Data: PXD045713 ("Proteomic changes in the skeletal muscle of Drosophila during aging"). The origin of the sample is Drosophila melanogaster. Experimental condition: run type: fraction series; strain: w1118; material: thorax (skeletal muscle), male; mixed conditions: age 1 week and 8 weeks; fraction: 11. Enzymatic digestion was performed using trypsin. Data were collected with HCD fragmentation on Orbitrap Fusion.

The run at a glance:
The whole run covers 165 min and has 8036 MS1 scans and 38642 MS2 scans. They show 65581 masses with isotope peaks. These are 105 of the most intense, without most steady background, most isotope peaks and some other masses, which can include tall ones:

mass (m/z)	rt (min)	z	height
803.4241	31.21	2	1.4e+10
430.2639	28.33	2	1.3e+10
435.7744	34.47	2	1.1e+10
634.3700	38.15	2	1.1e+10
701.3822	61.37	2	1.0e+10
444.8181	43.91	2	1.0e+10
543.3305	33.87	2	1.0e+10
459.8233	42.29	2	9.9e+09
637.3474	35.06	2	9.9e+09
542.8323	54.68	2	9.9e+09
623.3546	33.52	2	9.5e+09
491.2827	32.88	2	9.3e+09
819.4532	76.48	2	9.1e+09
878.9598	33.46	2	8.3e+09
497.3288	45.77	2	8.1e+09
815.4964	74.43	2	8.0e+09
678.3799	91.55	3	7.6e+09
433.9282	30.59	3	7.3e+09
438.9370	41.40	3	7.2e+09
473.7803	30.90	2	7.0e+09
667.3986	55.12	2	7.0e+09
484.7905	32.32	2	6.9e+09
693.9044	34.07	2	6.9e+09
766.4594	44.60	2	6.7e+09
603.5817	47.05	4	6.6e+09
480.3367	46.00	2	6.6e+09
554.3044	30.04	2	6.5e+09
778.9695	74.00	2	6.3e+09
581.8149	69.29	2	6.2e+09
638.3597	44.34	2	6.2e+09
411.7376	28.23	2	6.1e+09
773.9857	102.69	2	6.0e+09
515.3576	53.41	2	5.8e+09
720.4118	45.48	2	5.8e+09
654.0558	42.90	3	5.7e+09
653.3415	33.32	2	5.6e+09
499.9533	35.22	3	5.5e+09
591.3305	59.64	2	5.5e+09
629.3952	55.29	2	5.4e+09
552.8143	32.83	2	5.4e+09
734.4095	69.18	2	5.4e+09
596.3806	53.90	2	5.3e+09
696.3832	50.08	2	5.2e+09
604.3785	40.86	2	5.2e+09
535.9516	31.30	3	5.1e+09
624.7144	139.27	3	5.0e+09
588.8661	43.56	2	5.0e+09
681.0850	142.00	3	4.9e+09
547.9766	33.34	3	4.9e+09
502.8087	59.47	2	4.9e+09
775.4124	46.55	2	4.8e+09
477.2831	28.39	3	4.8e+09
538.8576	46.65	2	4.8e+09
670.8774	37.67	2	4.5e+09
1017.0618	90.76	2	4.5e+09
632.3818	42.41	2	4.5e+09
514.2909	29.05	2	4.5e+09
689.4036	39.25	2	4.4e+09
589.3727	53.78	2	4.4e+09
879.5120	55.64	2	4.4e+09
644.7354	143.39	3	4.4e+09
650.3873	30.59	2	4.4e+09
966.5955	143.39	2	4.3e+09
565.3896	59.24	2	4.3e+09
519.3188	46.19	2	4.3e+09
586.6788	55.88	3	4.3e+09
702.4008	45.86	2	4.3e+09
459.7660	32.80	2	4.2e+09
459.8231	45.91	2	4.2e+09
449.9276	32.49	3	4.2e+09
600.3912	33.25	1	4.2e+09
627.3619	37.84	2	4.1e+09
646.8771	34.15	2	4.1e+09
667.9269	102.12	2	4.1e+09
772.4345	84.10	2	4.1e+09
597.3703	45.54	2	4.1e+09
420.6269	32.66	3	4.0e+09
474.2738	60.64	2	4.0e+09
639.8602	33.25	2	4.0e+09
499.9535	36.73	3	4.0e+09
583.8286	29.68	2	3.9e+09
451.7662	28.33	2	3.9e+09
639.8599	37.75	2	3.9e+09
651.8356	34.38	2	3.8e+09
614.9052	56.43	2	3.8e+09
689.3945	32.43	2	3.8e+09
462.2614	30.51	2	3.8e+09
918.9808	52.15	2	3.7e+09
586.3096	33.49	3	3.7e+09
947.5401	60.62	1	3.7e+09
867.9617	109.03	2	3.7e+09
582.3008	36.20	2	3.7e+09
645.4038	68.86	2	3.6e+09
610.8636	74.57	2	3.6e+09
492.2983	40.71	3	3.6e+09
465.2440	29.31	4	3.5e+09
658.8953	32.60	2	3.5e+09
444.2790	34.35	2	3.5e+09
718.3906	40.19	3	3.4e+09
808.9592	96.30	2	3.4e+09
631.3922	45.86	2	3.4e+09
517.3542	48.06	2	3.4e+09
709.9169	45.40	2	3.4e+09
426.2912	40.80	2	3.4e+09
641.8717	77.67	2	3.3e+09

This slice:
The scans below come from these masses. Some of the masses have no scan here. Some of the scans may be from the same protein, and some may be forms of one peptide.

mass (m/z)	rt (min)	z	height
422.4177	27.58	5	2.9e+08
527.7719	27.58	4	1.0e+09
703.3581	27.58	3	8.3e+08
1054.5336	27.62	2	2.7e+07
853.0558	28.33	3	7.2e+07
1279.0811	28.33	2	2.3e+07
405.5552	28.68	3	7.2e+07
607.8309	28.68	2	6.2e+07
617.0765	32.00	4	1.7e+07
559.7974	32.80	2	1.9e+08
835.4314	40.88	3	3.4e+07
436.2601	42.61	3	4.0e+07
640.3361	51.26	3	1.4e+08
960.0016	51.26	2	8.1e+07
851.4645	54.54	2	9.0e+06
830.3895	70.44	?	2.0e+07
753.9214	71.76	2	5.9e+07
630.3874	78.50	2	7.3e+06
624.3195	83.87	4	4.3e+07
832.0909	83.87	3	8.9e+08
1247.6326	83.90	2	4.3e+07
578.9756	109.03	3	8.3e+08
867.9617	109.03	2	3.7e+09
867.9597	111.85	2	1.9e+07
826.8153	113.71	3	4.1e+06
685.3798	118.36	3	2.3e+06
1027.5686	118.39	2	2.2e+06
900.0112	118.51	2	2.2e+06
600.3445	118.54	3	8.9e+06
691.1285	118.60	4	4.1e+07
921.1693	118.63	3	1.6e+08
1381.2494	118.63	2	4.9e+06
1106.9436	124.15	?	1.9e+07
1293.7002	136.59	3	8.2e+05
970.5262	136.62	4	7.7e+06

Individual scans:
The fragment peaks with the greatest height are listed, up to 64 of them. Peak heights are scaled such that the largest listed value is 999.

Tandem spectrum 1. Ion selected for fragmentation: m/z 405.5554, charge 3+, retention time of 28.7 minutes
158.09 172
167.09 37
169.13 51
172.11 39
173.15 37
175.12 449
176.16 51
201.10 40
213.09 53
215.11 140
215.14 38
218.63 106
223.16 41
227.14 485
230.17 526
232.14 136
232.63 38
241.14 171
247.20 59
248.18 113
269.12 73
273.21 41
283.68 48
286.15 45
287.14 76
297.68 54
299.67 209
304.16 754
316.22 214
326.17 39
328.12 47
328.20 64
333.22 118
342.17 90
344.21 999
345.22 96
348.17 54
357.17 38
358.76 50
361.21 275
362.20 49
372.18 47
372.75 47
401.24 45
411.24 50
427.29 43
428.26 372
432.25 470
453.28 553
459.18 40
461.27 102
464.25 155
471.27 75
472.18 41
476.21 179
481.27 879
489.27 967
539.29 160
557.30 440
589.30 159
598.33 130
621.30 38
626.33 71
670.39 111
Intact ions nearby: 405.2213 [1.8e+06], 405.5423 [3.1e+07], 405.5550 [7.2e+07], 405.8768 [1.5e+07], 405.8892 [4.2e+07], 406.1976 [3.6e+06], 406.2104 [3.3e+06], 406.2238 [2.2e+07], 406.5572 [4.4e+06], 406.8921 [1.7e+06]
Explained peaks: 175.12 -> y1, 232.14 -> y2, 345.22 -> y3, 621.30 -> y5, 344.21 -> b1, 481.27 -> b2, 241.14 -> b2(2+), 297.68 -> b3(2+), 362.20 -> b4(2+), 158.09 -> y1-NH3, 215.11 -> y2-NH3, 328.20 -> y3-NH3, 428.26 -> y4-CH4SO, 557.30 -> y5-CH4SO, 670.39 -> y6-CH4SO, 464.25 -> b2-NH3, 232.63 -> b2-NH3(2+), 316.22 -> a1, 453.28 -> a2, 230.17 -> whole tag
Top hit: [TMT6plex]-NHLEM[Oxidation]IGR, 99%
Protein: Mf5 protein (Mf, Q9VFC7)

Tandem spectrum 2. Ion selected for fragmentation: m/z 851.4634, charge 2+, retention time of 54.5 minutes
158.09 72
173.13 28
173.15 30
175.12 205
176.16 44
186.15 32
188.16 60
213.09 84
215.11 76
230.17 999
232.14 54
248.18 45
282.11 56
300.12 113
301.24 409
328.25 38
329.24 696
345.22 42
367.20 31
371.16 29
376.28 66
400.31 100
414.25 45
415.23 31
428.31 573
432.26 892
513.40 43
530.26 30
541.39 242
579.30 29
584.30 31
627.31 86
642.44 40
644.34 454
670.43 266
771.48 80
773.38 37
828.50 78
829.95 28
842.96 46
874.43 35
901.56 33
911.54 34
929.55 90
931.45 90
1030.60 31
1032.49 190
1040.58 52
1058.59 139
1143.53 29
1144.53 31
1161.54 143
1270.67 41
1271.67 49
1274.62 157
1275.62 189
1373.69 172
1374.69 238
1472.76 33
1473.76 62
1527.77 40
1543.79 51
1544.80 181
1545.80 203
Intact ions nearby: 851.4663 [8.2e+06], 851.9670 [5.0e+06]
Explained peaks: 175.12 -> y1, 232.14 -> y2, 345.22 -> y3, 432.26 -> y4, 644.34 -> y6, 773.38 -> y7, 874.43 -> y8, 931.45 -> y9, 1032.49 -> y10, 1161.54 -> y11, 1274.62 -> y12, 1373.69 -> y13, 329.24 -> b1, 428.31 -> b2, 541.39 -> b3, 670.43 -> b4, 771.48 -> b5, 828.50 -> b6, 929.55 -> b7, 1058.59 -> b8, 1270.67 -> b10, 158.09 -> y1-NH3, 215.11 -> y2-NH3, 414.25 -> y4-H2O, 415.23 -> y4-NH3, 530.26 -> y5-NH3, 627.31 -> y6-NH3, 1143.53 -> y11-H2O, 911.54 -> b7-H2O, 1040.58 -> b8-H2O, 301.24 -> a1, 400.31 -> a2, 513.40 -> a3, 642.44 -> a4, 901.56 -> a7, 1030.60 -> a8, 213.09 -> internal PD, 282.11 -> internal PDS-H2O, 300.12 -> internal PDS, 230.17 -> whole tag, 1144.53 -> y11-H2O 13C, 1271.67 -> b10 13C, 1275.62 -> y12 13C, 1374.69 -> y13 13C
Top hit: [TMT6plex]-VVIETGTEPDSLGR, 99%
Protein: IP07647p (Dmel\CG13133, Q9VL41)

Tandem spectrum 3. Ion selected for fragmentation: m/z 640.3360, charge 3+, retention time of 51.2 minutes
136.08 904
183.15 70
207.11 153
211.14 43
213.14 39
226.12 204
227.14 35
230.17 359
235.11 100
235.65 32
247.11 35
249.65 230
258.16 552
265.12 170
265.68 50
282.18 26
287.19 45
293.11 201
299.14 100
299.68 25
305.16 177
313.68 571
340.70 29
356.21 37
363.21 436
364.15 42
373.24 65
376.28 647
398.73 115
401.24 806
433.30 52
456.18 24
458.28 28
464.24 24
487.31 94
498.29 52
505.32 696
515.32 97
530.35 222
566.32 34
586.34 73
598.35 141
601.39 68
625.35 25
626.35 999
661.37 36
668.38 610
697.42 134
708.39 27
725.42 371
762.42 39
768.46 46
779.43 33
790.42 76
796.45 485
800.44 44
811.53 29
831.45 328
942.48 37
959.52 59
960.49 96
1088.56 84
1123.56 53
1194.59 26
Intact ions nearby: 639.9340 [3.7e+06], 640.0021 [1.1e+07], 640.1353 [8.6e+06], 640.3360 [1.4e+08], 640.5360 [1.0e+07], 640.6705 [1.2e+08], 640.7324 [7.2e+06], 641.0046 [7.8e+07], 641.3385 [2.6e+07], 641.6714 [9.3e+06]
Explained peaks: 376.28 -> y1, 505.32 -> y2, 668.38 -> y3, 831.45 -> y4, 960.49 -> y5, 1123.56 -> y6, 1194.59 -> y7, 287.19 -> b1, 401.24 -> b2, 498.29 -> b3, 626.35 -> b4, 725.42 -> b5, 796.45 -> b6, 959.52 -> b7, 1088.56 -> b8, 487.31 -> y2-H2O, 708.39 -> b5-NH3, 779.43 -> b6-NH3, 373.24 -> a2, 598.35 -> a4, 697.42 -> a5, 768.46 -> a6, 207.11 -> internal AY-CO, 226.12 -> internal PQ, 235.11 -> internal AY, 265.12 -> internal YE-CO, 293.11 -> internal YE, 364.15 -> internal AYE, 456.18 -> internal YEY, 136.08 -> Imm-Y, 230.17 -> whole tag
Top hit: [TMT6plex]-GNPQVAYEYYEK[TMT6plex], 99%
Protein: Cytochrome c oxidase assembly factor 7 homolog (Coa7, Q9W5N0)

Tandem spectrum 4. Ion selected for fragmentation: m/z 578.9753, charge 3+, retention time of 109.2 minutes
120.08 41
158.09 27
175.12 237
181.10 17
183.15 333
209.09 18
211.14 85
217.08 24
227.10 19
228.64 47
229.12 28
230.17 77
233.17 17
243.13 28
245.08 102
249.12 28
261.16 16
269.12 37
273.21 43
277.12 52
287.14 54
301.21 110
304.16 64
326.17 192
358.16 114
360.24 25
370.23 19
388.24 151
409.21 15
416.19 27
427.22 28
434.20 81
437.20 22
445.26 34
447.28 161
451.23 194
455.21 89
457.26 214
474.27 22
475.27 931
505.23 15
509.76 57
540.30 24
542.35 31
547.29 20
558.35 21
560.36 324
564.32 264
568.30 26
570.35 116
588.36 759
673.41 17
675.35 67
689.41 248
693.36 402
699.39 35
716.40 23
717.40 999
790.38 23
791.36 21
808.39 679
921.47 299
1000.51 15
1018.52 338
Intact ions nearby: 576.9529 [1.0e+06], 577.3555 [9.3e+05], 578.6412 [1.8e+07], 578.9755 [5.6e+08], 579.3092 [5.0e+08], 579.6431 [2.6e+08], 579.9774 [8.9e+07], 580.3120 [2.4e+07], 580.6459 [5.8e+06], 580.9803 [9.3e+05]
Explained peaks: 175.12 -> y1, 304.16 -> y2, 451.23 -> y3, 564.32 -> y4, 693.36 -> y5, 808.39 -> y6, 921.47 -> y7, 1018.52 -> y8, 509.76 -> y8(2+), 301.21 -> b1, 388.24 -> b2, 475.27 -> b3, 588.36 -> b4, 717.40 -> b5, 158.09 -> y1-NH3, 287.14 -> y2-NH3, 434.20 -> y3-NH3, 547.29 -> y4-NH3, 675.35 -> y5-H2O, 790.38 -> y6-H2O, 791.36 -> y6-NH3, 1000.51 -> y8-H2O, 370.23 -> b2-H2O, 457.26 -> b3-H2O, 570.35 -> b4-H2O, 699.39 -> b5-H2O, 273.21 -> a1, 360.24 -> a2, 447.28 -> a3, 560.36 -> a4, 689.41 -> a5, 183.15 -> internal PL-CO, 209.09 -> internal EP-H2O, 211.14 -> internal PL, 217.08 -> internal DE-CO, 227.10 -> internal EP, 229.12 -> internal LD, 233.17 -> internal LF-CO, 243.13 -> internal LE, 245.08 -> internal DE, 249.12 -> internal FE-CO, 261.16 -> internal LF, 277.12 -> internal FE, 326.17 -> internal PLD, 358.16 -> internal LDE, 427.22 -> internal SLEP, 455.21 -> internal EPLD, 505.23 -> internal DELF, 568.30 -> internal PLDEL, 120.08 -> Imm-F, 230.17 -> whole tag
Top hit: [TMT6plex]-ASSLEPLDELFER, 99%
Protein: Mf5 protein (Mf, Q9VFC7)

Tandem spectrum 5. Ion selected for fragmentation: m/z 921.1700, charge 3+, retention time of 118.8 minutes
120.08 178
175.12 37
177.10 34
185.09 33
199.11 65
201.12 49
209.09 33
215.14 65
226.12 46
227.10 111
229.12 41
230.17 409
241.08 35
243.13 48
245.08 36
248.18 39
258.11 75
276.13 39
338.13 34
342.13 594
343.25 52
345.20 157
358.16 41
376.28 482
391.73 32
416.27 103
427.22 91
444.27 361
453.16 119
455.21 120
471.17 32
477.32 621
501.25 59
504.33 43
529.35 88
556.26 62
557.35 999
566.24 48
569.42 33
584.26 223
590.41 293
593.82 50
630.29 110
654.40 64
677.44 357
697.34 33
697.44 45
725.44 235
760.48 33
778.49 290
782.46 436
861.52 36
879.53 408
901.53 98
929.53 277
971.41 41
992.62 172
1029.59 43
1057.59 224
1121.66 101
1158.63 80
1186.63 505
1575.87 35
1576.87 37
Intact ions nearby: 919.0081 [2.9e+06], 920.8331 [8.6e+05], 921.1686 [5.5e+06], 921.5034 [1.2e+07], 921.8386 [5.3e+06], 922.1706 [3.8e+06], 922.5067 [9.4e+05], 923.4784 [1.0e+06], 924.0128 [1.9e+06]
Explained peaks: 376.28 -> y1, 477.32 -> y2, 590.41 -> y3, 677.44 -> y4, 778.49 -> y5, 879.53 -> y6, 992.62 -> y7, 1121.66 -> y8, 1575.87 -> y12, 345.20 -> b1, 444.27 -> b2, 557.35 -> b3, 654.40 -> b4, 725.44 -> b5, 782.46 -> b6, 929.53 -> b7, 1057.59 -> b8, 1186.63 -> b9, 760.48 -> y5-H2O, 861.52 -> y6-H2O, 416.27 -> a2, 529.35 -> a3, 697.44 -> a5, 901.53 -> a7, 1029.59 -> a8, 1158.63 -> a9, 199.11 -> internal EP-CO, 201.12 -> internal SL, 209.09 -> internal EP-H2O, 215.14 -> internal IT, 226.12 -> internal PAG, 227.10 -> internal EP, 229.12 -> internal DL, 243.13 -> internal LE, 245.08 -> internal ED, 258.11 -> internal QE, 276.13 -> internal FQ, 342.13 -> internal PED, 358.16 -> internal EDL, 455.21 -> internal PEDL, 471.17 -> internal EPED, 501.25 -> internal PAGFQ, 584.26 -> internal PEDLE, 630.29 -> internal PAGFQE, 697.34 -> internal PEDLEI, 120.08 -> Imm-F, 230.17 -> whole tag, 1576.87 -> y12 13C
Top hit: [TMT6plex]-DVLPAGFQEPEDLEITTSLTK[TMT6plex], 99%
Protein: GH08941p (qsm, Q7K3W4)

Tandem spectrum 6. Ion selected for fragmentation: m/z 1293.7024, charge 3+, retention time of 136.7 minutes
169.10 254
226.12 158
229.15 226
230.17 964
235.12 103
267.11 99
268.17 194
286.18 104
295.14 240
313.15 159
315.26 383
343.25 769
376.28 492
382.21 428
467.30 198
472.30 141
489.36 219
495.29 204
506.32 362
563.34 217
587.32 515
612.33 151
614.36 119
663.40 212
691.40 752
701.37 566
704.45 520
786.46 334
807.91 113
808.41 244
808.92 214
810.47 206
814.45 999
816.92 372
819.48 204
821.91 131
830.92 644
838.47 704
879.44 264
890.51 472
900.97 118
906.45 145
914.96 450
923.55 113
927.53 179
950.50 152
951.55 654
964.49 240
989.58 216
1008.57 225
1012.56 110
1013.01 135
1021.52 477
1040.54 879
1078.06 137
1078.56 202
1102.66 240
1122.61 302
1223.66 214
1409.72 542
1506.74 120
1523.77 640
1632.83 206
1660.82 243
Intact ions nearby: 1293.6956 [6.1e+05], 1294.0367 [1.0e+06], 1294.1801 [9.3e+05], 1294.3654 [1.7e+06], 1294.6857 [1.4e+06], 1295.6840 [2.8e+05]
Explained peaks: 376.28 -> y1, 489.36 -> y2, 704.45 -> y4, 819.48 -> y5, 890.51 -> y6, 989.58 -> y7, 495.29 -> y7(2+), 1102.66 -> y8, 343.25 -> b1, 472.30 -> b2, 587.32 -> b3, 701.37 -> b4, 814.45 -> b5, 1040.54 -> b7, 663.40 -> y10-H2O(2+), 315.26 -> a1, 786.46 -> a5, 1012.56 -> a7, 295.14 -> internal PQS-H2O, 313.15 -> internal PQS, 230.17 -> whole tag
Top hit: [TMT6plex]-LEDNLPEPQSIYLEGALAHESQILVADSQIK[TMT6plex], 90%
Protein: RIC3 acetylcholine receptor chaperone, isoform C (RIC-3, Q9W2N4)

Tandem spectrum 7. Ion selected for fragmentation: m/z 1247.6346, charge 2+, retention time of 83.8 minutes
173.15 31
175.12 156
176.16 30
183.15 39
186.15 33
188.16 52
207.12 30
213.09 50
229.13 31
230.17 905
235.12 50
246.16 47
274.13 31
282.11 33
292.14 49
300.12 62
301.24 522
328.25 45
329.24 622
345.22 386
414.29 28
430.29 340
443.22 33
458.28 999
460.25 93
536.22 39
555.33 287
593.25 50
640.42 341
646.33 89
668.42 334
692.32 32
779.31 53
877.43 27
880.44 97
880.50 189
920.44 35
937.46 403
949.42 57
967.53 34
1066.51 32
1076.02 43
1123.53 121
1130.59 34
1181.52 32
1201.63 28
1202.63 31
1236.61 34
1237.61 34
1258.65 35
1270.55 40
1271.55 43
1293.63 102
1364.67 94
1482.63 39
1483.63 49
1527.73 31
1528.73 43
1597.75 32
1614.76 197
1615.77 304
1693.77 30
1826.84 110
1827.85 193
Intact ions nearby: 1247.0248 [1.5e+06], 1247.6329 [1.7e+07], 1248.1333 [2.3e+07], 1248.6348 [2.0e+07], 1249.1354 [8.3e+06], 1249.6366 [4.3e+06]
Explained peaks: 175.12 -> y1, 246.16 -> y2, 345.22 -> y3, 460.25 -> y4, 646.33 -> y5, 880.44 -> y7, 937.46 -> y8, 1066.51 -> y9, 1123.53 -> y10, 1236.61 -> y11, 1293.63 -> y12, 1364.67 -> y13, 1527.73 -> y14, 1614.76 -> y15, 1826.84 -> y17, 329.24 -> b1, 458.28 -> b2, 555.33 -> b3, 668.42 -> b4, 880.50 -> b6, 967.53 -> b7, 1130.59 -> b8, 1201.63 -> b9, 1258.65 -> b10, 229.13 -> y2-NH3, 443.22 -> y4-NH3, 920.44 -> y8-NH3, 1597.75 -> y15-NH3, 301.24 -> a1, 430.29 -> a2, 640.42 -> a4, 207.12 -> internal PH-CO, 213.09 -> internal PD, 235.12 -> internal PH, 282.11 -> internal PDS-H2O, 292.14 -> internal GPH, 300.12 -> internal PDS, 536.22 -> internal PHWD, 230.17 -> whole tag, 1202.63 -> b9 13C, 1237.61 -> y11 13C, 1528.73 -> y14 13C, 1615.77 -> y15 13C, 1827.85 -> y17 13C
Top hit: [TMT6plex]-VEPLPDSYAGLGEGPHWDVAR, 99%
Protein: Regucalcin (regucalcin-RD, C6TP78)

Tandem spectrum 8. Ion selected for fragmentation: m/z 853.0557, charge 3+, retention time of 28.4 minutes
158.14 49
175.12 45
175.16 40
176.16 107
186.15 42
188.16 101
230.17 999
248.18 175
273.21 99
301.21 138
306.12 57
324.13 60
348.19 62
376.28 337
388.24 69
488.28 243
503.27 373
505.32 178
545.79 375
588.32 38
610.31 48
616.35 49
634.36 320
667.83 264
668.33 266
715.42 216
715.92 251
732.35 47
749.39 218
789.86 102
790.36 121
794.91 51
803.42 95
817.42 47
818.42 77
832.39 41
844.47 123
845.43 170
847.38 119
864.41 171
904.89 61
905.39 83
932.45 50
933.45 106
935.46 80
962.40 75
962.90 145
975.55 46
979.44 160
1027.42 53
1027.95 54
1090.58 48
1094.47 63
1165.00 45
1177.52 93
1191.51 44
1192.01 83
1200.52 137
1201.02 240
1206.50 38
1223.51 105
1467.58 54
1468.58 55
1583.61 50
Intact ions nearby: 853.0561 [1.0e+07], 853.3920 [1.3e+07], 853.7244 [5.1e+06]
Explained peaks: 376.28 -> y1, 505.32 -> y2, 634.36 -> y3, 749.39 -> y4, 864.41 -> y5, 979.44 -> y6, 1094.47 -> y7, 1223.51 -> y8, 1467.58 -> y10, 1027.95 -> y13(2+), 301.21 -> b1, 388.24 -> b2, 503.27 -> b3, 975.55 -> b5, 488.28 -> b5(2+), 1090.58 -> b6, 545.79 -> b6(2+), 610.31 -> b7(2+), 667.83 -> b8(2+), 732.35 -> b9(2+), 789.86 -> b10(2+), 847.38 -> b11(2+), 904.89 -> b12(2+), 962.40 -> b13(2+), 616.35 -> y3-H2O, 273.21 -> a1, 588.32 -> internal DK[TMT6plex]D, 230.17 -> whole tag, 668.33 -> b8(2+) 13C, 790.36 -> b10(2+) 13C, 905.39 -> b12(2+) 13C, 962.90 -> b13(2+) 13C, 1468.58 -> y10 13C
Top hit: [TMT6plex]-ASDK[TMT6plex]DDEDEDDDDEEK[TMT6plex], 99%
Protein: Calreticulin (Calr, P29413)

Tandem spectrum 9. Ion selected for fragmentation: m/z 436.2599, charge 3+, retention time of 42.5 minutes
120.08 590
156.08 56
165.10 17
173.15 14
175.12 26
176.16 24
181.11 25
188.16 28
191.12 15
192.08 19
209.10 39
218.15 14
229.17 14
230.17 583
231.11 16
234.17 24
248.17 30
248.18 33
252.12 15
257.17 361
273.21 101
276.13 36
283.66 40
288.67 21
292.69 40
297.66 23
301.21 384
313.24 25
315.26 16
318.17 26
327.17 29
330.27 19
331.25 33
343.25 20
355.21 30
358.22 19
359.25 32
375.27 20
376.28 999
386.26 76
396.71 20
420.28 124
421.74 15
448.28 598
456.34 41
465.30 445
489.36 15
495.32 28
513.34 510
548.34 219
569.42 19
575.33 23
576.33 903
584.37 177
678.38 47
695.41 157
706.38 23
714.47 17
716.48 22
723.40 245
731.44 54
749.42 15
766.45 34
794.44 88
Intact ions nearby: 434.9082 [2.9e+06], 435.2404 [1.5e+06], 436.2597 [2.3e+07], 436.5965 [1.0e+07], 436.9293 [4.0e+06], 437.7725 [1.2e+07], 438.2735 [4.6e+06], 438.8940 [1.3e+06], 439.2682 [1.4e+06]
Explained peaks: 376.28 -> y1, 513.34 -> y2, 257.17 -> y2(2+), 584.37 -> y3, 292.69 -> y3(2+), 731.44 -> y4, 301.21 -> b1, 448.28 -> b2, 576.33 -> b3, 723.40 -> b4, 794.44 -> b5, 359.25 -> y1-NH3, 495.32 -> y2-H2O, 421.74 -> y5-NH3(2+), 706.38 -> b4-NH3, 273.21 -> a1, 420.28 -> a2, 548.34 -> a3, 695.41 -> a4, 766.45 -> a5, 181.11 -> internal AH-CO, 209.10 -> internal AH, 276.13 -> internal FQ, 120.08 -> Imm-F, 230.17 -> whole tag
Top hit: [TMT6plex]-AFQFAHK[TMT6plex], 99%
Protein: Cytochrome c oxidase assembly factor 7 homolog (Coa7, Q9W5N0)

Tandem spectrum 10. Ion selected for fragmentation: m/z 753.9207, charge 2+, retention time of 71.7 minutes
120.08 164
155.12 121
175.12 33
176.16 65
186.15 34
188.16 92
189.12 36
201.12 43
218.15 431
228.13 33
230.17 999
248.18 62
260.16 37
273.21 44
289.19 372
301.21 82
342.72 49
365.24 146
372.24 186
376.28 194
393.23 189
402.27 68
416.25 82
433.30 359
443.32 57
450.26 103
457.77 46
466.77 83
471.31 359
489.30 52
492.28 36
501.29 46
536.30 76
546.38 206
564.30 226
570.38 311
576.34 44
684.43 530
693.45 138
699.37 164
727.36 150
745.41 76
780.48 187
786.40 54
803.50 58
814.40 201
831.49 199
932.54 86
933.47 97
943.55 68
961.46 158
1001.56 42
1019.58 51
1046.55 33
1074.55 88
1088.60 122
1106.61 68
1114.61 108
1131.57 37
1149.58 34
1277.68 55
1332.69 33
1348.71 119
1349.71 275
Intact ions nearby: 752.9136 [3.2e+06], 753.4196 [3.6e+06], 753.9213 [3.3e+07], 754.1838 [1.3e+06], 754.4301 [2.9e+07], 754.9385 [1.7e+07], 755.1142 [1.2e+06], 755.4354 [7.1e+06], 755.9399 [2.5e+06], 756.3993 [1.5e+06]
Explained peaks: 376.28 -> y1, 433.30 -> y2, 546.38 -> y3, 693.45 -> y4, 780.48 -> y5, 943.55 -> y6, 1114.61 -> y8, 393.23 -> b1, 450.26 -> b2, 564.30 -> b3, 727.36 -> b4, 814.40 -> b5, 961.46 -> b6, 1074.55 -> b7, 1131.57 -> b8, 365.24 -> a1, 536.30 -> a3, 699.37 -> a4, 786.40 -> a5, 933.47 -> a6, 1046.55 -> a7, 745.41 -> precursor-NH3(2+), 120.08 -> Imm-F, 230.17 -> whole tag
Top hit: [TMT6plex]-YGNYSFLGK[TMT6plex], 99%
Protein: Cytochrome c oxidase assembly factor 7 homolog (Coa7, Q9W5N0)

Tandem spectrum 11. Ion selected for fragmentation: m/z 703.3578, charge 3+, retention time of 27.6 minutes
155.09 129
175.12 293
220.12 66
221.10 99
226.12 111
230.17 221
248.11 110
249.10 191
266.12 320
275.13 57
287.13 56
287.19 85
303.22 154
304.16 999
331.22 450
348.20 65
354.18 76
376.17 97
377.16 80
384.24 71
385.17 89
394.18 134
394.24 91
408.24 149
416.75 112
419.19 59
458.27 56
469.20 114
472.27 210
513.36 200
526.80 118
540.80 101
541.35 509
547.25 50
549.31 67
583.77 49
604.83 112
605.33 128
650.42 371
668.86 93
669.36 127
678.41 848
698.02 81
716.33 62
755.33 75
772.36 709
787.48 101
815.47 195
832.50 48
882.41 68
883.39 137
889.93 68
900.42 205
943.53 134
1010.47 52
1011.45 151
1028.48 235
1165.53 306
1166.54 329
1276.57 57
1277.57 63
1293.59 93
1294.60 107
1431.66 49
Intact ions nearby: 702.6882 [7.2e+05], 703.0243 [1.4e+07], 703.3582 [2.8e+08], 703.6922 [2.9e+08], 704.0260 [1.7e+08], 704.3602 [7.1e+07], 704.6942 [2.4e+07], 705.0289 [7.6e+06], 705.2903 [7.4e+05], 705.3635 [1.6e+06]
Explained peaks: 175.12 -> y1, 304.16 -> y2, 419.19 -> y3, 547.25 -> y4, 772.36 -> y6, 900.42 -> y7, 1028.48 -> y8, 1165.53 -> y9, 1293.59 -> y10, 331.22 -> b1, 541.35 -> b3, 678.41 -> b4, 815.47 -> b5, 408.24 -> b5(2+), 943.53 -> b6, 472.27 -> b6(2+), 540.80 -> b7(2+), 604.83 -> b8(2+), 668.86 -> b9(2+), 287.13 -> y2-NH3, 755.33 -> y6-NH3, 882.41 -> y7-H2O, 883.39 -> y7-NH3, 1010.47 -> y8-H2O, 1011.45 -> y8-NH3, 1276.57 -> y10-NH3, 303.22 -> a1, 513.36 -> a3, 650.42 -> a4, 787.48 -> a5, 226.12 -> internal QP, 266.12 -> internal HQ, 275.13 -> internal HH, 348.20 -> internal PLH, 354.18 -> internal QQP, 394.18 -> internal QHQ, 469.20 -> internal PQQD, 230.17 -> whole tag, 605.33 -> b8(2+) 13C, 669.36 -> b9(2+) 13C, 1166.54 -> y9 13C, 1277.57 -> y10-NH3 13C, 1294.60 -> y10 13C
Top hit: [TMT6plex]-TPLHHQHQQPQQDER, 99%
Protein: Isoform E of PDZ and LIM domain protein Zasp (Zasp52, A1ZA47-4) (or a close relative)

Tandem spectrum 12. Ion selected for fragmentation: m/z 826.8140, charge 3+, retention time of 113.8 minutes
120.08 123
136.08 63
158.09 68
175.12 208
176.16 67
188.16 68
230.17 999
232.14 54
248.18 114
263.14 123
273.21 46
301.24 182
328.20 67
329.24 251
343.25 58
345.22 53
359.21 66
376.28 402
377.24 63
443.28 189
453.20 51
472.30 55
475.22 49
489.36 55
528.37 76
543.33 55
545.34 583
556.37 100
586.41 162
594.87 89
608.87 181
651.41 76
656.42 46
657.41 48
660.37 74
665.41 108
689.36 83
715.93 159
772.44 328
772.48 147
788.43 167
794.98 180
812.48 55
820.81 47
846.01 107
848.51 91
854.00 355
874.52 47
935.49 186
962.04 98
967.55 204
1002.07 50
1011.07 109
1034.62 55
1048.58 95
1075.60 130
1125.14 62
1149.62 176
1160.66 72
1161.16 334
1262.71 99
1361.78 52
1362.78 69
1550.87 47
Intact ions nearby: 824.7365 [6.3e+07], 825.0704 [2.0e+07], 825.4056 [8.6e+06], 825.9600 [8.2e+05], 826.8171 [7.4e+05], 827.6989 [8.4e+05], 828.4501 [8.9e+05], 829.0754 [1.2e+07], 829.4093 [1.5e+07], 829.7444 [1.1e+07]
Explained peaks: 175.12 -> y1, 232.14 -> y2, 345.22 -> y3, 545.34 -> y5, 660.37 -> y6, 788.43 -> y8, 935.49 -> y9, 1048.58 -> y10, 1149.62 -> y11, 1262.71 -> y12, 854.00 -> y14(2+), 962.04 -> y16(2+), 1075.60 -> y18(2+), 329.24 -> b1, 443.28 -> b2, 556.37 -> b3, 657.41 -> b4, 772.44 -> b5, 608.87 -> b7(2+), 665.41 -> b8(2+), 715.93 -> b9(2+), 772.48 -> b10(2+), 846.01 -> b11(2+), 874.52 -> b12(2+), 967.55 -> b14(2+), 1011.07 -> b15(2+), 158.09 -> y1-NH3, 328.20 -> y3-NH3, 1002.07 -> b15-H2O(2+), 301.24 -> a1, 528.37 -> a3, 820.81 -> precursor-H2O(3+), 120.08 -> Imm-F, 230.17 -> whole tag
Top hit: [TMT6plex]-VNITDSK[TMT6plex]ITLFGADSIIGR, 99%
Protein: Superoxide dismutase [Cu-Zn] (Sod1, P61851)

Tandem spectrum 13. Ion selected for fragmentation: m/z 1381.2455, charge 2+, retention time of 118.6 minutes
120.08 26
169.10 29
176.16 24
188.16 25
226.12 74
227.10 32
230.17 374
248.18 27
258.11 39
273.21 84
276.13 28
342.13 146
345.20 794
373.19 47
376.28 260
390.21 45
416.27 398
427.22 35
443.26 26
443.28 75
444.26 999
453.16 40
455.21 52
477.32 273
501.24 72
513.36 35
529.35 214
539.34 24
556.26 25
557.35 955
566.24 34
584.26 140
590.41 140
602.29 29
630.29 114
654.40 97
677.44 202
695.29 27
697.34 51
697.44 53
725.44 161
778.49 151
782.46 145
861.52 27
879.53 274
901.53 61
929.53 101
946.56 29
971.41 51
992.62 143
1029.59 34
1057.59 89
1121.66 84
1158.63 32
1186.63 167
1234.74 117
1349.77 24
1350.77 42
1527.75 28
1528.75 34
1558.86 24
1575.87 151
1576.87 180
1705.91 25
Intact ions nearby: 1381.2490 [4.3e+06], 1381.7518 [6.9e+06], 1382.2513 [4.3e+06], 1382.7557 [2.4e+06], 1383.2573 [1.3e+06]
Same neutral mass as scan 5, in a different charge state and at about the same time. The peaks in common include scan 5's y2, y3, y4, y5, y6, y7, y8 and y12.
Explained peaks: 376.28 -> y1, 477.32 -> y2, 590.41 -> y3, 677.44 -> y4, 778.49 -> y5, 879.53 -> y6, 992.62 -> y7, 1121.66 -> y8, 1234.74 -> y9, 1349.77 -> y10, 1575.87 -> y12, 345.20 -> b1, 444.26 -> b2, 557.35 -> b3, 654.40 -> b4, 725.44 -> b5, 782.46 -> b6, 929.53 -> b7, 1057.59 -> b8, 1186.63 -> b9, 1527.75 -> b12, 861.52 -> y6-H2O, 539.34 -> b3-H2O, 416.27 -> a2, 529.35 -> a3, 697.44 -> a5, 901.53 -> a7, 1029.59 -> a8, 1158.63 -> a9, 169.10 -> internal PA, 226.12 -> internal PAG, 227.10 -> internal EP, 258.11 -> internal QE, 276.13 -> internal FQ, 342.13 -> internal PED, 373.19 -> internal PAGF, 455.21 -> internal PEDL, 501.24 -> internal PAGFQ, 584.26 -> internal PEDLE, 630.29 -> internal PAGFQE, 697.34 -> internal PEDLEI, 120.08 -> Imm-F, 230.17 -> whole tag, 1528.75 -> b12 13C, 1576.87 -> y12 13C
Top hit: [TMT6plex]-DVLPAGFQEPEDLEITTSLTK[TMT6plex], 99%
Protein: GH08941p (qsm, Q7K3W4)

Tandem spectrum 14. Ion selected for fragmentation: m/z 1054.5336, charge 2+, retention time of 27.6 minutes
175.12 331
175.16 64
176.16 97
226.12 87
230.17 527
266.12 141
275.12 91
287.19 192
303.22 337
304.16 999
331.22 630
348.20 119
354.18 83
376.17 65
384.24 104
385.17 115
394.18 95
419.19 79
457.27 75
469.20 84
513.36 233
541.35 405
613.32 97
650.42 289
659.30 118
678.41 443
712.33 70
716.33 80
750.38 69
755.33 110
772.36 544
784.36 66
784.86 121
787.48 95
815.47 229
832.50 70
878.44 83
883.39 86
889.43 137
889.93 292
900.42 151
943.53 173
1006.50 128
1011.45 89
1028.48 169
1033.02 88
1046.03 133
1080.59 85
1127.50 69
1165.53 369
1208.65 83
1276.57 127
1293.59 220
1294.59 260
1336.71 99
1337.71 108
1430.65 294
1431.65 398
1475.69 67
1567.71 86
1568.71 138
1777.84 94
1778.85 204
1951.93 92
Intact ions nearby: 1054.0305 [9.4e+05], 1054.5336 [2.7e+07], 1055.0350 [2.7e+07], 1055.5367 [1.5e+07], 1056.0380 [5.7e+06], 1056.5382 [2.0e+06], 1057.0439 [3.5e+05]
The same neutral mass as scan 11, at another charge and at about the same time. The peaks in common include scan 11's y1, y2, y3, y6, y7, y8, y9 and y10.
Explained peaks: 175.12 -> y1, 304.16 -> y2, 419.19 -> y3, 772.36 -> y6, 900.42 -> y7, 1028.48 -> y8, 1165.53 -> y9, 1293.59 -> y10, 1430.65 -> y11, 1567.71 -> y12, 784.36 -> y12(2+), 1777.84 -> y14, 889.43 -> y14(2+), 331.22 -> b1, 541.35 -> b3, 678.41 -> b4, 815.47 -> b5, 943.53 -> b6, 1080.59 -> b7, 1208.65 -> b8, 1336.71 -> b9, 755.33 -> y6-NH3, 883.39 -> y7-NH3, 1011.45 -> y8-NH3, 1276.57 -> y10-NH3, 303.22 -> a1, 513.36 -> a3, 650.42 -> a4, 787.48 -> a5, 1046.03 -> precursor-NH3(2+), 226.12 -> internal QP, 266.12 -> internal HQ, 275.12 -> internal HH, 348.20 -> internal PLH, 354.18 -> internal QQP, 394.18 -> internal QHQ, 469.20 -> internal PQQD, 613.32 -> internal PLHHQ, 750.38 -> internal PLHHQH, 230.17 -> whole tag, 784.86 -> y12(2+) 13C, 1294.59 -> y10 13C, 1337.71 -> b9 13C, 1431.65 -> y11 13C, 1568.71 -> y12 13C
Top hit: [TMT6plex]-TPLHHQHQQPQQDER, 99%
Protein: Isoform E of PDZ and LIM domain protein Zasp (Zasp52, A1ZA47-4) (or a close relative)

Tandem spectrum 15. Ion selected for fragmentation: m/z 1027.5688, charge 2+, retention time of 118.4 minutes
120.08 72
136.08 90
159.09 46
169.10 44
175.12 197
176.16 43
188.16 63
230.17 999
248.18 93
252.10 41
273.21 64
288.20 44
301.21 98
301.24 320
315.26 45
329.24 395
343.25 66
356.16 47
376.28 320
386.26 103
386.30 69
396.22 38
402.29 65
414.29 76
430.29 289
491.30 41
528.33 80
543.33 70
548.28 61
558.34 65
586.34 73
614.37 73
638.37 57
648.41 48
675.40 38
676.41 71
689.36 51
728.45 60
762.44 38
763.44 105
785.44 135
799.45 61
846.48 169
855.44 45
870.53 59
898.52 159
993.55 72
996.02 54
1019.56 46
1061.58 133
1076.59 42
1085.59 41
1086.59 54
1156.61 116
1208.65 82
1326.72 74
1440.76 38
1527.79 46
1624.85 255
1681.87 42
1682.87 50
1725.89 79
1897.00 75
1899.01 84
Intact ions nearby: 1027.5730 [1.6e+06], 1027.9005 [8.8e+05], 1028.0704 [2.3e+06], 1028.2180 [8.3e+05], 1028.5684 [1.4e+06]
Explained peaks: 175.12 -> y1, 288.20 -> y2, 846.48 -> y7, 993.55 -> y8, 1156.61 -> y9, 1326.72 -> y11, 1440.76 -> y12, 1527.79 -> y13, 1624.85 -> y14, 1725.89 -> y15, 329.24 -> b1, 430.29 -> b2, 614.37 -> b4, 785.44 -> b6, 898.52 -> b7, 1061.58 -> b8, 1208.65 -> b9, 548.28 -> y4-NH3, 301.24 -> a1, 402.29 -> a2, 870.53 -> a7, 169.10 -> internal PA, 356.16 -> internal PSNG, 396.22 -> internal PAIN, 120.08 -> Imm-F, 136.08 -> Imm-Y, 230.17 -> whole tag
Top hit: [TMT6plex]-VTPSNGIYFPAINYLR, 99%
Protein: GH25012p (Dmel\CG5404, Q9VF45)

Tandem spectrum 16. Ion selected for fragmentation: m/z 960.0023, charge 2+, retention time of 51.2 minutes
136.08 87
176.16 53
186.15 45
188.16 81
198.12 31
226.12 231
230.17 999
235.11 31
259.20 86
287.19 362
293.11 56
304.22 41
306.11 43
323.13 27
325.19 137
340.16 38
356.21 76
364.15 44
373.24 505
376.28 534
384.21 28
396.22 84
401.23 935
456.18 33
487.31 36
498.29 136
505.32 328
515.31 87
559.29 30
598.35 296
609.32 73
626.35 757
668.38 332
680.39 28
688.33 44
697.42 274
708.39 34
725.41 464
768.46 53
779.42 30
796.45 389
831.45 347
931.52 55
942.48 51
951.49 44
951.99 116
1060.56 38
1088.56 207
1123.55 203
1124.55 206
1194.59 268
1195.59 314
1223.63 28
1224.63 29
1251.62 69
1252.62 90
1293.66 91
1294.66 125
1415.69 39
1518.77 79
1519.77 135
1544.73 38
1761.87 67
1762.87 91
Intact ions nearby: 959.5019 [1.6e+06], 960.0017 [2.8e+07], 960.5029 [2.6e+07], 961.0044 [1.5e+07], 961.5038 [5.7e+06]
The same neutral mass as scan 3, in a different charge state and at about the same time. Recurring here: that scan's b6, b8, y1, y2, y3, y4, y6 and y7.
Explained peaks: 376.28 -> y1, 505.32 -> y2, 668.38 -> y3, 831.45 -> y4, 1123.55 -> y6, 1194.59 -> y7, 1293.66 -> y8, 1518.77 -> y10, 287.19 -> b1, 401.23 -> b2, 498.29 -> b3, 626.35 -> b4, 725.41 -> b5, 796.45 -> b6, 1088.56 -> b8, 1251.62 -> b9, 487.31 -> y2-H2O, 384.21 -> b2-NH3, 609.32 -> b4-NH3, 708.39 -> b5-NH3, 779.42 -> b6-NH3, 942.48 -> b7-NH3, 259.20 -> a1, 373.24 -> a2, 598.35 -> a4, 697.42 -> a5, 768.46 -> a6, 1060.56 -> a8, 1223.63 -> a9, 951.49 -> precursor-NH3(2+), 198.12 -> internal PQ-CO, 226.12 -> internal PQ, 235.11 -> internal AY, 293.11 -> internal YE, 325.19 -> internal PQV, 340.16 -> internal NPQ, 364.15 -> internal AYE, 396.22 -> internal PQVA, 456.18 -> internal YEY, 559.29 -> internal PQVAY, 688.33 -> internal PQVAYE, 136.08 -> Imm-Y, 230.17 -> whole tag, 1124.55 -> y6 13C, 1195.59 -> y7 13C, 1224.63 -> a9 13C, 1252.62 -> b9 13C, 1294.66 -> y8 13C, 1519.77 -> y10 13C
Top hit: [TMT6plex]-GNPQVAYEYYEK[TMT6plex], 99%
Protein: Cytochrome c oxidase assembly factor 7 homolog (Coa7, Q9W5N0)

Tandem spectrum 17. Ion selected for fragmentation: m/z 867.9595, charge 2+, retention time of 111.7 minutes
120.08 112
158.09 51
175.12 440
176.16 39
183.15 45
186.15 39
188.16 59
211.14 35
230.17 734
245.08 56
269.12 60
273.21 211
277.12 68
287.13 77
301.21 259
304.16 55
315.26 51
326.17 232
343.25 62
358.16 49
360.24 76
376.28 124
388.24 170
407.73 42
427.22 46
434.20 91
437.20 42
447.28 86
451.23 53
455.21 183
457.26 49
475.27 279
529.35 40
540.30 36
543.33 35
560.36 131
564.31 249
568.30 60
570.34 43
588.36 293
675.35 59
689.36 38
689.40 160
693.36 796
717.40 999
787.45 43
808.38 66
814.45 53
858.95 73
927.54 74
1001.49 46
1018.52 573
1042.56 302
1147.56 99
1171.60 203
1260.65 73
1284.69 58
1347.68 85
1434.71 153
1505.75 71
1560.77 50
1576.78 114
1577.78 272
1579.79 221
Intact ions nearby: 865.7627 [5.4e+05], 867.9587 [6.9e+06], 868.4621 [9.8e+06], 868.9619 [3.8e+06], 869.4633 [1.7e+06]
Same neutral mass as scan 4, in a different charge state, but 3 min later. Recurring here: that scan's b5, y1, y2, y3, y4, y5, y6 and y8.
Explained peaks: 175.12 -> y1, 304.16 -> y2, 451.23 -> y3, 564.31 -> y4, 693.36 -> y5, 808.38 -> y6, 1018.52 -> y8, 1147.56 -> y9, 1260.65 -> y10, 1347.68 -> y11, 1434.71 -> y12, 301.21 -> b1, 388.24 -> b2, 475.27 -> b3, 588.36 -> b4, 717.40 -> b5, 814.45 -> b6, 927.54 -> b7, 1042.56 -> b8, 1171.60 -> b9, 1284.69 -> b10, 158.09 -> y1-NH3, 287.13 -> y2-NH3, 434.20 -> y3-NH3, 675.35 -> y5-H2O, 1001.49 -> y8-NH3, 457.26 -> b3-H2O, 570.34 -> b4-H2O, 273.21 -> a1, 360.24 -> a2, 447.28 -> a3, 560.36 -> a4, 689.40 -> a5, 858.95 -> precursor-H2O(2+), 183.15 -> internal PL-CO, 211.14 -> internal PL, 245.08 -> internal DE, 277.12 -> internal FE, 326.17 -> internal PLD, 358.16 -> internal LDE, 427.22 -> internal SLEP, 455.21 -> internal EPLD, 568.30 -> internal PLDEL, 120.08 -> Imm-F, 230.17 -> whole tag
Top hit: [TMT6plex]-ASSLEPLDELFER, 99%
Protein: Mf5 protein (Mf, Q9VFC7)

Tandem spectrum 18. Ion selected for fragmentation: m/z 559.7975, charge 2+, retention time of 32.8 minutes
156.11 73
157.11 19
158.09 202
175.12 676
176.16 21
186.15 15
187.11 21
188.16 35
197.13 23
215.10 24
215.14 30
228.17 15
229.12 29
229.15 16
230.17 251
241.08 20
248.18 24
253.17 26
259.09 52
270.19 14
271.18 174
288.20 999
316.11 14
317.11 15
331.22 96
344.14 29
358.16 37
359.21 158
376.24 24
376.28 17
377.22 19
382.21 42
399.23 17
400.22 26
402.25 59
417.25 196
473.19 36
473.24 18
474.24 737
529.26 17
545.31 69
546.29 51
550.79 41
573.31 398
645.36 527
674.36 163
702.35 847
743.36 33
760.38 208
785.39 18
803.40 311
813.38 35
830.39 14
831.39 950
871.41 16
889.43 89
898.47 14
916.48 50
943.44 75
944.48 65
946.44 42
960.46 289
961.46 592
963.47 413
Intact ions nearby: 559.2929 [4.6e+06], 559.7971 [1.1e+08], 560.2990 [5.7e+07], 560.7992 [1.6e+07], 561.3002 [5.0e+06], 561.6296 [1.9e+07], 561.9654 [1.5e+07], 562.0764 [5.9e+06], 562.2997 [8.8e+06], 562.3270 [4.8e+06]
Explained peaks: 175.12 -> y1, 288.20 -> y2, 417.25 -> y3, 546.29 -> y4, 645.36 -> y5, 760.38 -> y6, 359.21 -> b1, 474.24 -> b2, 573.31 -> b3, 702.35 -> b4, 831.39 -> b5, 944.48 -> b6, 157.11 -> y1-H2O, 158.09 -> y1-NH3, 270.19 -> y2-H2O, 271.18 -> y2-NH3, 399.23 -> y3-H2O, 400.22 -> y3-NH3, 529.26 -> y4-NH3, 743.36 -> y6-NH3, 813.38 -> b5-H2O, 331.22 -> a1, 545.31 -> a3, 674.36 -> a4, 803.40 -> a5, 916.48 -> a6, 550.79 -> precursor-H2O(2+), 187.11 -> internal DV-CO, 215.10 -> internal DV, 229.12 -> internal VE, 241.08 -> internal EE-H2O, 259.09 -> internal EE, 344.14 -> internal DVE, 358.16 -> internal VEE, 473.19 -> internal DVEE, 230.17 -> whole tag
Top hit: [TMT6plex]-EDVEELR, 99%
Protein: Mitochondrial proton/calcium exchanger protein (Letm1, P91927)

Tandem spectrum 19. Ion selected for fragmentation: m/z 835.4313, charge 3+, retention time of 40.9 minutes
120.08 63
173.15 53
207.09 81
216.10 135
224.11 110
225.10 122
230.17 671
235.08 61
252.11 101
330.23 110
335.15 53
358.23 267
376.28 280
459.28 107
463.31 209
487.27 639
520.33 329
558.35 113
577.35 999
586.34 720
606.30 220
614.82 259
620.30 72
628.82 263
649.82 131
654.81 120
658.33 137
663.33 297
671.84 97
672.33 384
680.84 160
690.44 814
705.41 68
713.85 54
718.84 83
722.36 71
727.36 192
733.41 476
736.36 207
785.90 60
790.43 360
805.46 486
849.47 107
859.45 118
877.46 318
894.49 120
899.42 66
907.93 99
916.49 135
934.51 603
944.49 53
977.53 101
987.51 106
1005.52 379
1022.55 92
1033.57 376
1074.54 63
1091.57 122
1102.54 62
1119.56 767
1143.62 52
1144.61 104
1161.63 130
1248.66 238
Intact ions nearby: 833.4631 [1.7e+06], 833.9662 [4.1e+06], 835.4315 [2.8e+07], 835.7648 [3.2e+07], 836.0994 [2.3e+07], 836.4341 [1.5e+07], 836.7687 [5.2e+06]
Explained peaks: 376.28 -> y1, 463.31 -> y2, 520.33 -> y3, 577.35 -> y4, 690.44 -> y5, 805.46 -> y6, 934.51 -> y7, 1033.57 -> y8, 1161.63 -> y9, 1248.66 -> y10, 358.23 -> b1, 487.27 -> b2, 586.34 -> b3, 733.41 -> b4, 790.43 -> b5, 877.46 -> b6, 1005.52 -> b7, 1119.56 -> b8, 628.82 -> b9(2+), 672.33 -> b10(2+), 736.36 -> b11(2+), 785.90 -> b12(2+), 907.93 -> b14(2+), 916.49 -> y7-H2O, 1143.62 -> y9-H2O, 1144.61 -> y9-NH3, 859.45 -> b6-H2O, 987.51 -> b7-H2O, 1102.54 -> b8-NH3, 620.30 -> b9-NH3(2+), 663.33 -> b10-H2O(2+), 727.36 -> b11-H2O(2+), 899.42 -> b14-NH3(2+), 330.23 -> a1, 459.28 -> a2, 558.35 -> a3, 705.41 -> a4, 849.47 -> a6, 977.53 -> a7, 1091.57 -> a8, 207.09 -> internal HS-H2O, 216.10 -> internal SQ, 224.11 -> internal NH-CO, 225.10 -> internal HS, 252.11 -> internal NH, 120.08 -> Imm-F, 230.17 -> whole tag
Top hit: [TMT6plex]-QEVFGSQNHSQVEDLGGSK[TMT6plex], 99%
Protein: RIC3 acetylcholine receptor chaperone, isoform C (RIC-3, Q9W2N4)

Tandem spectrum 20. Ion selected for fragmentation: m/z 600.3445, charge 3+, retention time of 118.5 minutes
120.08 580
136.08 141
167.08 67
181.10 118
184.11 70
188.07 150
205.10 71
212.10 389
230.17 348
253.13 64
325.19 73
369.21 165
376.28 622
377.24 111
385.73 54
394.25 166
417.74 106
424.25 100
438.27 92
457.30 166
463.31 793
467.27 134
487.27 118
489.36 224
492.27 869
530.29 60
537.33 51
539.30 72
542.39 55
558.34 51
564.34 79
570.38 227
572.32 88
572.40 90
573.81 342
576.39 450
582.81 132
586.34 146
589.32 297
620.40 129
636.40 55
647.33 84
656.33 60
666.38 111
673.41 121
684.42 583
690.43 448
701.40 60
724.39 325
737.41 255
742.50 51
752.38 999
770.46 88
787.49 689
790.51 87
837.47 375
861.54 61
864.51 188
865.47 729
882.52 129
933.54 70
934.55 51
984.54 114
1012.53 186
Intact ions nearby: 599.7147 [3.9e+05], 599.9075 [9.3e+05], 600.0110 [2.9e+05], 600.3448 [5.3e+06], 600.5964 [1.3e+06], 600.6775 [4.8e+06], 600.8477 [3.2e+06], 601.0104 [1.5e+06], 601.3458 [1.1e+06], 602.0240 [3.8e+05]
Explained peaks: 376.28 -> y1, 463.31 -> y2, 576.39 -> y3, 690.43 -> y4, 787.49 -> y5, 394.25 -> y5(2+), 934.55 -> y6, 377.24 -> b1, 492.27 -> b2, 589.32 -> b3, 752.38 -> b4, 865.47 -> b5, 1012.53 -> b6, 673.41 -> y4-NH3, 770.46 -> y5-NH3, 385.73 -> y5-NH3(2+), 724.39 -> a4, 837.47 -> a5, 984.54 -> a6, 184.11 -> internal PN-CO, 212.10 -> internal PN, 325.19 -> internal PNL, 120.08 -> Imm-F, 136.08 -> Imm-Y, 230.17 -> whole tag
Top hit: [TMT6plex]-FDPYLFPNLSK[TMT6plex], 99%
Protein: Checkpoint suppressor 1-like, isoform A (CHES-1-like, Q9W3Q5)

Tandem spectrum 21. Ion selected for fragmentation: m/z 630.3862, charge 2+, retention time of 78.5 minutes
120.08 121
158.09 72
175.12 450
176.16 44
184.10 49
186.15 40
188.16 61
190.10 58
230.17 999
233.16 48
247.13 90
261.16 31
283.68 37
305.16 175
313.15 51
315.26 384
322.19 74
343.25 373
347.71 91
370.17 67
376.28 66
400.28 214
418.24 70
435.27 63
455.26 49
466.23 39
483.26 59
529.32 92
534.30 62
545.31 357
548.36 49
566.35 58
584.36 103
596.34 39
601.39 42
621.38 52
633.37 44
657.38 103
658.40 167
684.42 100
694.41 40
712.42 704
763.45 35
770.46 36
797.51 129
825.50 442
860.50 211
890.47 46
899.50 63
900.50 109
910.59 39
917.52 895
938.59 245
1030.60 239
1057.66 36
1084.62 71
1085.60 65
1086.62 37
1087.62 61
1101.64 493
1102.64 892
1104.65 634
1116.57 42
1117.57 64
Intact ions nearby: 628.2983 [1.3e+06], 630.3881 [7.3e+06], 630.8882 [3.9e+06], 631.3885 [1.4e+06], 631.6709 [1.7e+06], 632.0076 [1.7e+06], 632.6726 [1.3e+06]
Explained peaks: 175.12 -> y1, 322.19 -> y2, 435.27 -> y3, 548.36 -> y4, 763.45 -> y6, 860.50 -> y7, 917.52 -> y8, 343.25 -> b1, 400.28 -> b2, 584.36 -> b4, 712.42 -> b5, 825.50 -> b6, 938.59 -> b7, 158.09 -> y1-NH3, 305.16 -> y2-NH3, 418.24 -> y3-NH3, 899.50 -> y8-H2O, 900.50 -> y8-NH3, 566.35 -> b4-H2O, 694.41 -> b5-H2O, 315.26 -> a1, 684.42 -> a5, 797.51 -> a6, 910.59 -> a7, 621.38 -> precursor-H2O(2+), 233.16 -> internal LF-CO, 261.16 -> internal LF, 313.15 -> internal PSQ, 370.17 -> internal GPSQ, 120.08 -> Imm-F, 230.17 -> whole tag
Top hit: [TMT6plex]-IGPSQILFR, 99%
Protein: Myosin heavy chain-like, isoform B (Mhcl, Q8INC3)

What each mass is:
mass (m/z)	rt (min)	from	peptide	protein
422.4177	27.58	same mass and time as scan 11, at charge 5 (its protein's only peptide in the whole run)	[TMT6plex]-TPLHHQHQQPQQDER	Zasp52 (or a close relative) (rests on one peptide)
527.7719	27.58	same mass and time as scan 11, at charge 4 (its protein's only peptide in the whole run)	[TMT6plex]-TPLHHQHQQPQQDER	Zasp52 (or a close relative) (rests on one peptide)
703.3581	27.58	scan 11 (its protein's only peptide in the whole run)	[TMT6plex]-TPLHHQHQQPQQDER	Zasp52 (or a close relative) (rests on one peptide)
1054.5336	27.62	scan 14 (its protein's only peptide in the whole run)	[TMT6plex]-TPLHHQHQQPQQDER	Zasp52 (or a close relative) (rests on one peptide)
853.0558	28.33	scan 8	[TMT6plex]-ASDK[TMT6plex]DDEDEDDDDEEK[TMT6plex]	Calr
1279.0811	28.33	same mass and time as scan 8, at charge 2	[TMT6plex]-ASDK[TMT6plex]DDEDEDDDDEEK[TMT6plex]	Calr
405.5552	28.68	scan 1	[TMT6plex]-NHLEM[Oxidation]IGR	Mf5 protein (Q9VFC7)
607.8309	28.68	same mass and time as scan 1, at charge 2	[TMT6plex]-NHLEM[Oxidation]IGR	Mf5 protein (Q9VFC7)
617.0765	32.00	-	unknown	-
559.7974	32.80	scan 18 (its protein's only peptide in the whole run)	[TMT6plex]-EDVEELR	Letm1 (rests on one peptide)
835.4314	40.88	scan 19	[TMT6plex]-QEVFGSQNHSQVEDLGGSK[TMT6plex]	RIC-3
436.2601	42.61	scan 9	[TMT6plex]-AFQFAHK[TMT6plex]	Coa7
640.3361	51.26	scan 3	[TMT6plex]-GNPQVAYEYYEK[TMT6plex]	Coa7
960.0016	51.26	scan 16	[TMT6plex]-GNPQVAYEYYEK[TMT6plex]	Coa7
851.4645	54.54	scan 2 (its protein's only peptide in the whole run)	[TMT6plex]-VVIETGTEPDSLGR	IP07647p (Q9VL41) (rests on one peptide)
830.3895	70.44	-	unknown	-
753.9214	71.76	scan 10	[TMT6plex]-YGNYSFLGK[TMT6plex]	Coa7
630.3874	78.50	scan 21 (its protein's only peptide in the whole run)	[TMT6plex]-IGPSQILFR	Mhcl (rests on one peptide)
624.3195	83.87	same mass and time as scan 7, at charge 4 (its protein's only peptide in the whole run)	[TMT6plex]-VEPLPDSYAGLGEGPHWDVAR	regucalcin-RD (rests on one peptide)
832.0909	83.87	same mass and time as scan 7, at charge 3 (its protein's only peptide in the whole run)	[TMT6plex]-VEPLPDSYAGLGEGPHWDVAR	regucalcin-RD (rests on one peptide)
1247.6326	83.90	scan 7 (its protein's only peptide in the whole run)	[TMT6plex]-VEPLPDSYAGLGEGPHWDVAR	regucalcin-RD (rests on one peptide)
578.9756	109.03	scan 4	[TMT6plex]-ASSLEPLDELFER	Mf5 protein (Q9VFC7)
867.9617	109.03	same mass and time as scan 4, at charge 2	[TMT6plex]-ASSLEPLDELFER	Mf5 protein (Q9VFC7)
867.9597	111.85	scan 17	[TMT6plex]-ASSLEPLDELFER	Mf5 protein (Q9VFC7)
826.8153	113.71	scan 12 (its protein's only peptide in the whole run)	[TMT6plex]-VNITDSK[TMT6plex]ITLFGADSIIGR	Sod1 (rests on one peptide)
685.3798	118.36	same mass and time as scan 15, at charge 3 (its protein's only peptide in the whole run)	[TMT6plex]-VTPSNGIYFPAINYLR	GH25012p (Q9VF45) (rests on one peptide)
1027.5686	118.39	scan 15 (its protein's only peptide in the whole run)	[TMT6plex]-VTPSNGIYFPAINYLR	GH25012p (Q9VF45) (rests on one peptide)
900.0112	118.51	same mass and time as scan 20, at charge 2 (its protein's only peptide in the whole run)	[TMT6plex]-FDPYLFPNLSK[TMT6plex]	CHES-1-like (rests on one peptide)
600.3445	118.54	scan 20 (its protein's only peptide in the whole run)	[TMT6plex]-FDPYLFPNLSK[TMT6plex]	CHES-1-like (rests on one peptide)
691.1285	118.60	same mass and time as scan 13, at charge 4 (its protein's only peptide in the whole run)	[TMT6plex]-DVLPAGFQEPEDLEITTSLTK[TMT6plex]	qsm (rests on one peptide)
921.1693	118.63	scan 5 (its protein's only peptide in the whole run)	[TMT6plex]-DVLPAGFQEPEDLEITTSLTK[TMT6plex]	qsm (rests on one peptide)
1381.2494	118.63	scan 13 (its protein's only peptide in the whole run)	[TMT6plex]-DVLPAGFQEPEDLEITTSLTK[TMT6plex]	qsm (rests on one peptide)
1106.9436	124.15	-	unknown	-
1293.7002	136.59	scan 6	[TMT6plex]-LEDNLPEPQSIYLEGALAHESQILVADSQIK[TMT6plex]	RIC-3
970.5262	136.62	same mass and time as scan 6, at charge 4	[TMT6plex]-LEDNLPEPQSIYLEGALAHESQILVADSQIK[TMT6plex]	RIC-3

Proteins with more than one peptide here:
- Scans 1, 4 and 17: 2 peptides of Mf5 protein (Mf, Q9VFC7). These scans cover residues 4-11 and 218-230 of its 365 residues.
- Scans 3, 9, 10 and 16: 3 peptides of Cytochrome c oxidase assembly factor 7 homolog (Coa7, Q9W5N0). These scans cover residues 72-80, 87-98 and 199-205 of its 266 residues.
- Scans 6 and 19: 2 peptides of RIC3 acetylcholine receptor chaperone, isoform C (RIC-3, Q9W2N4). These scans cover residues 227-245 and 414-444 of its 505 residues.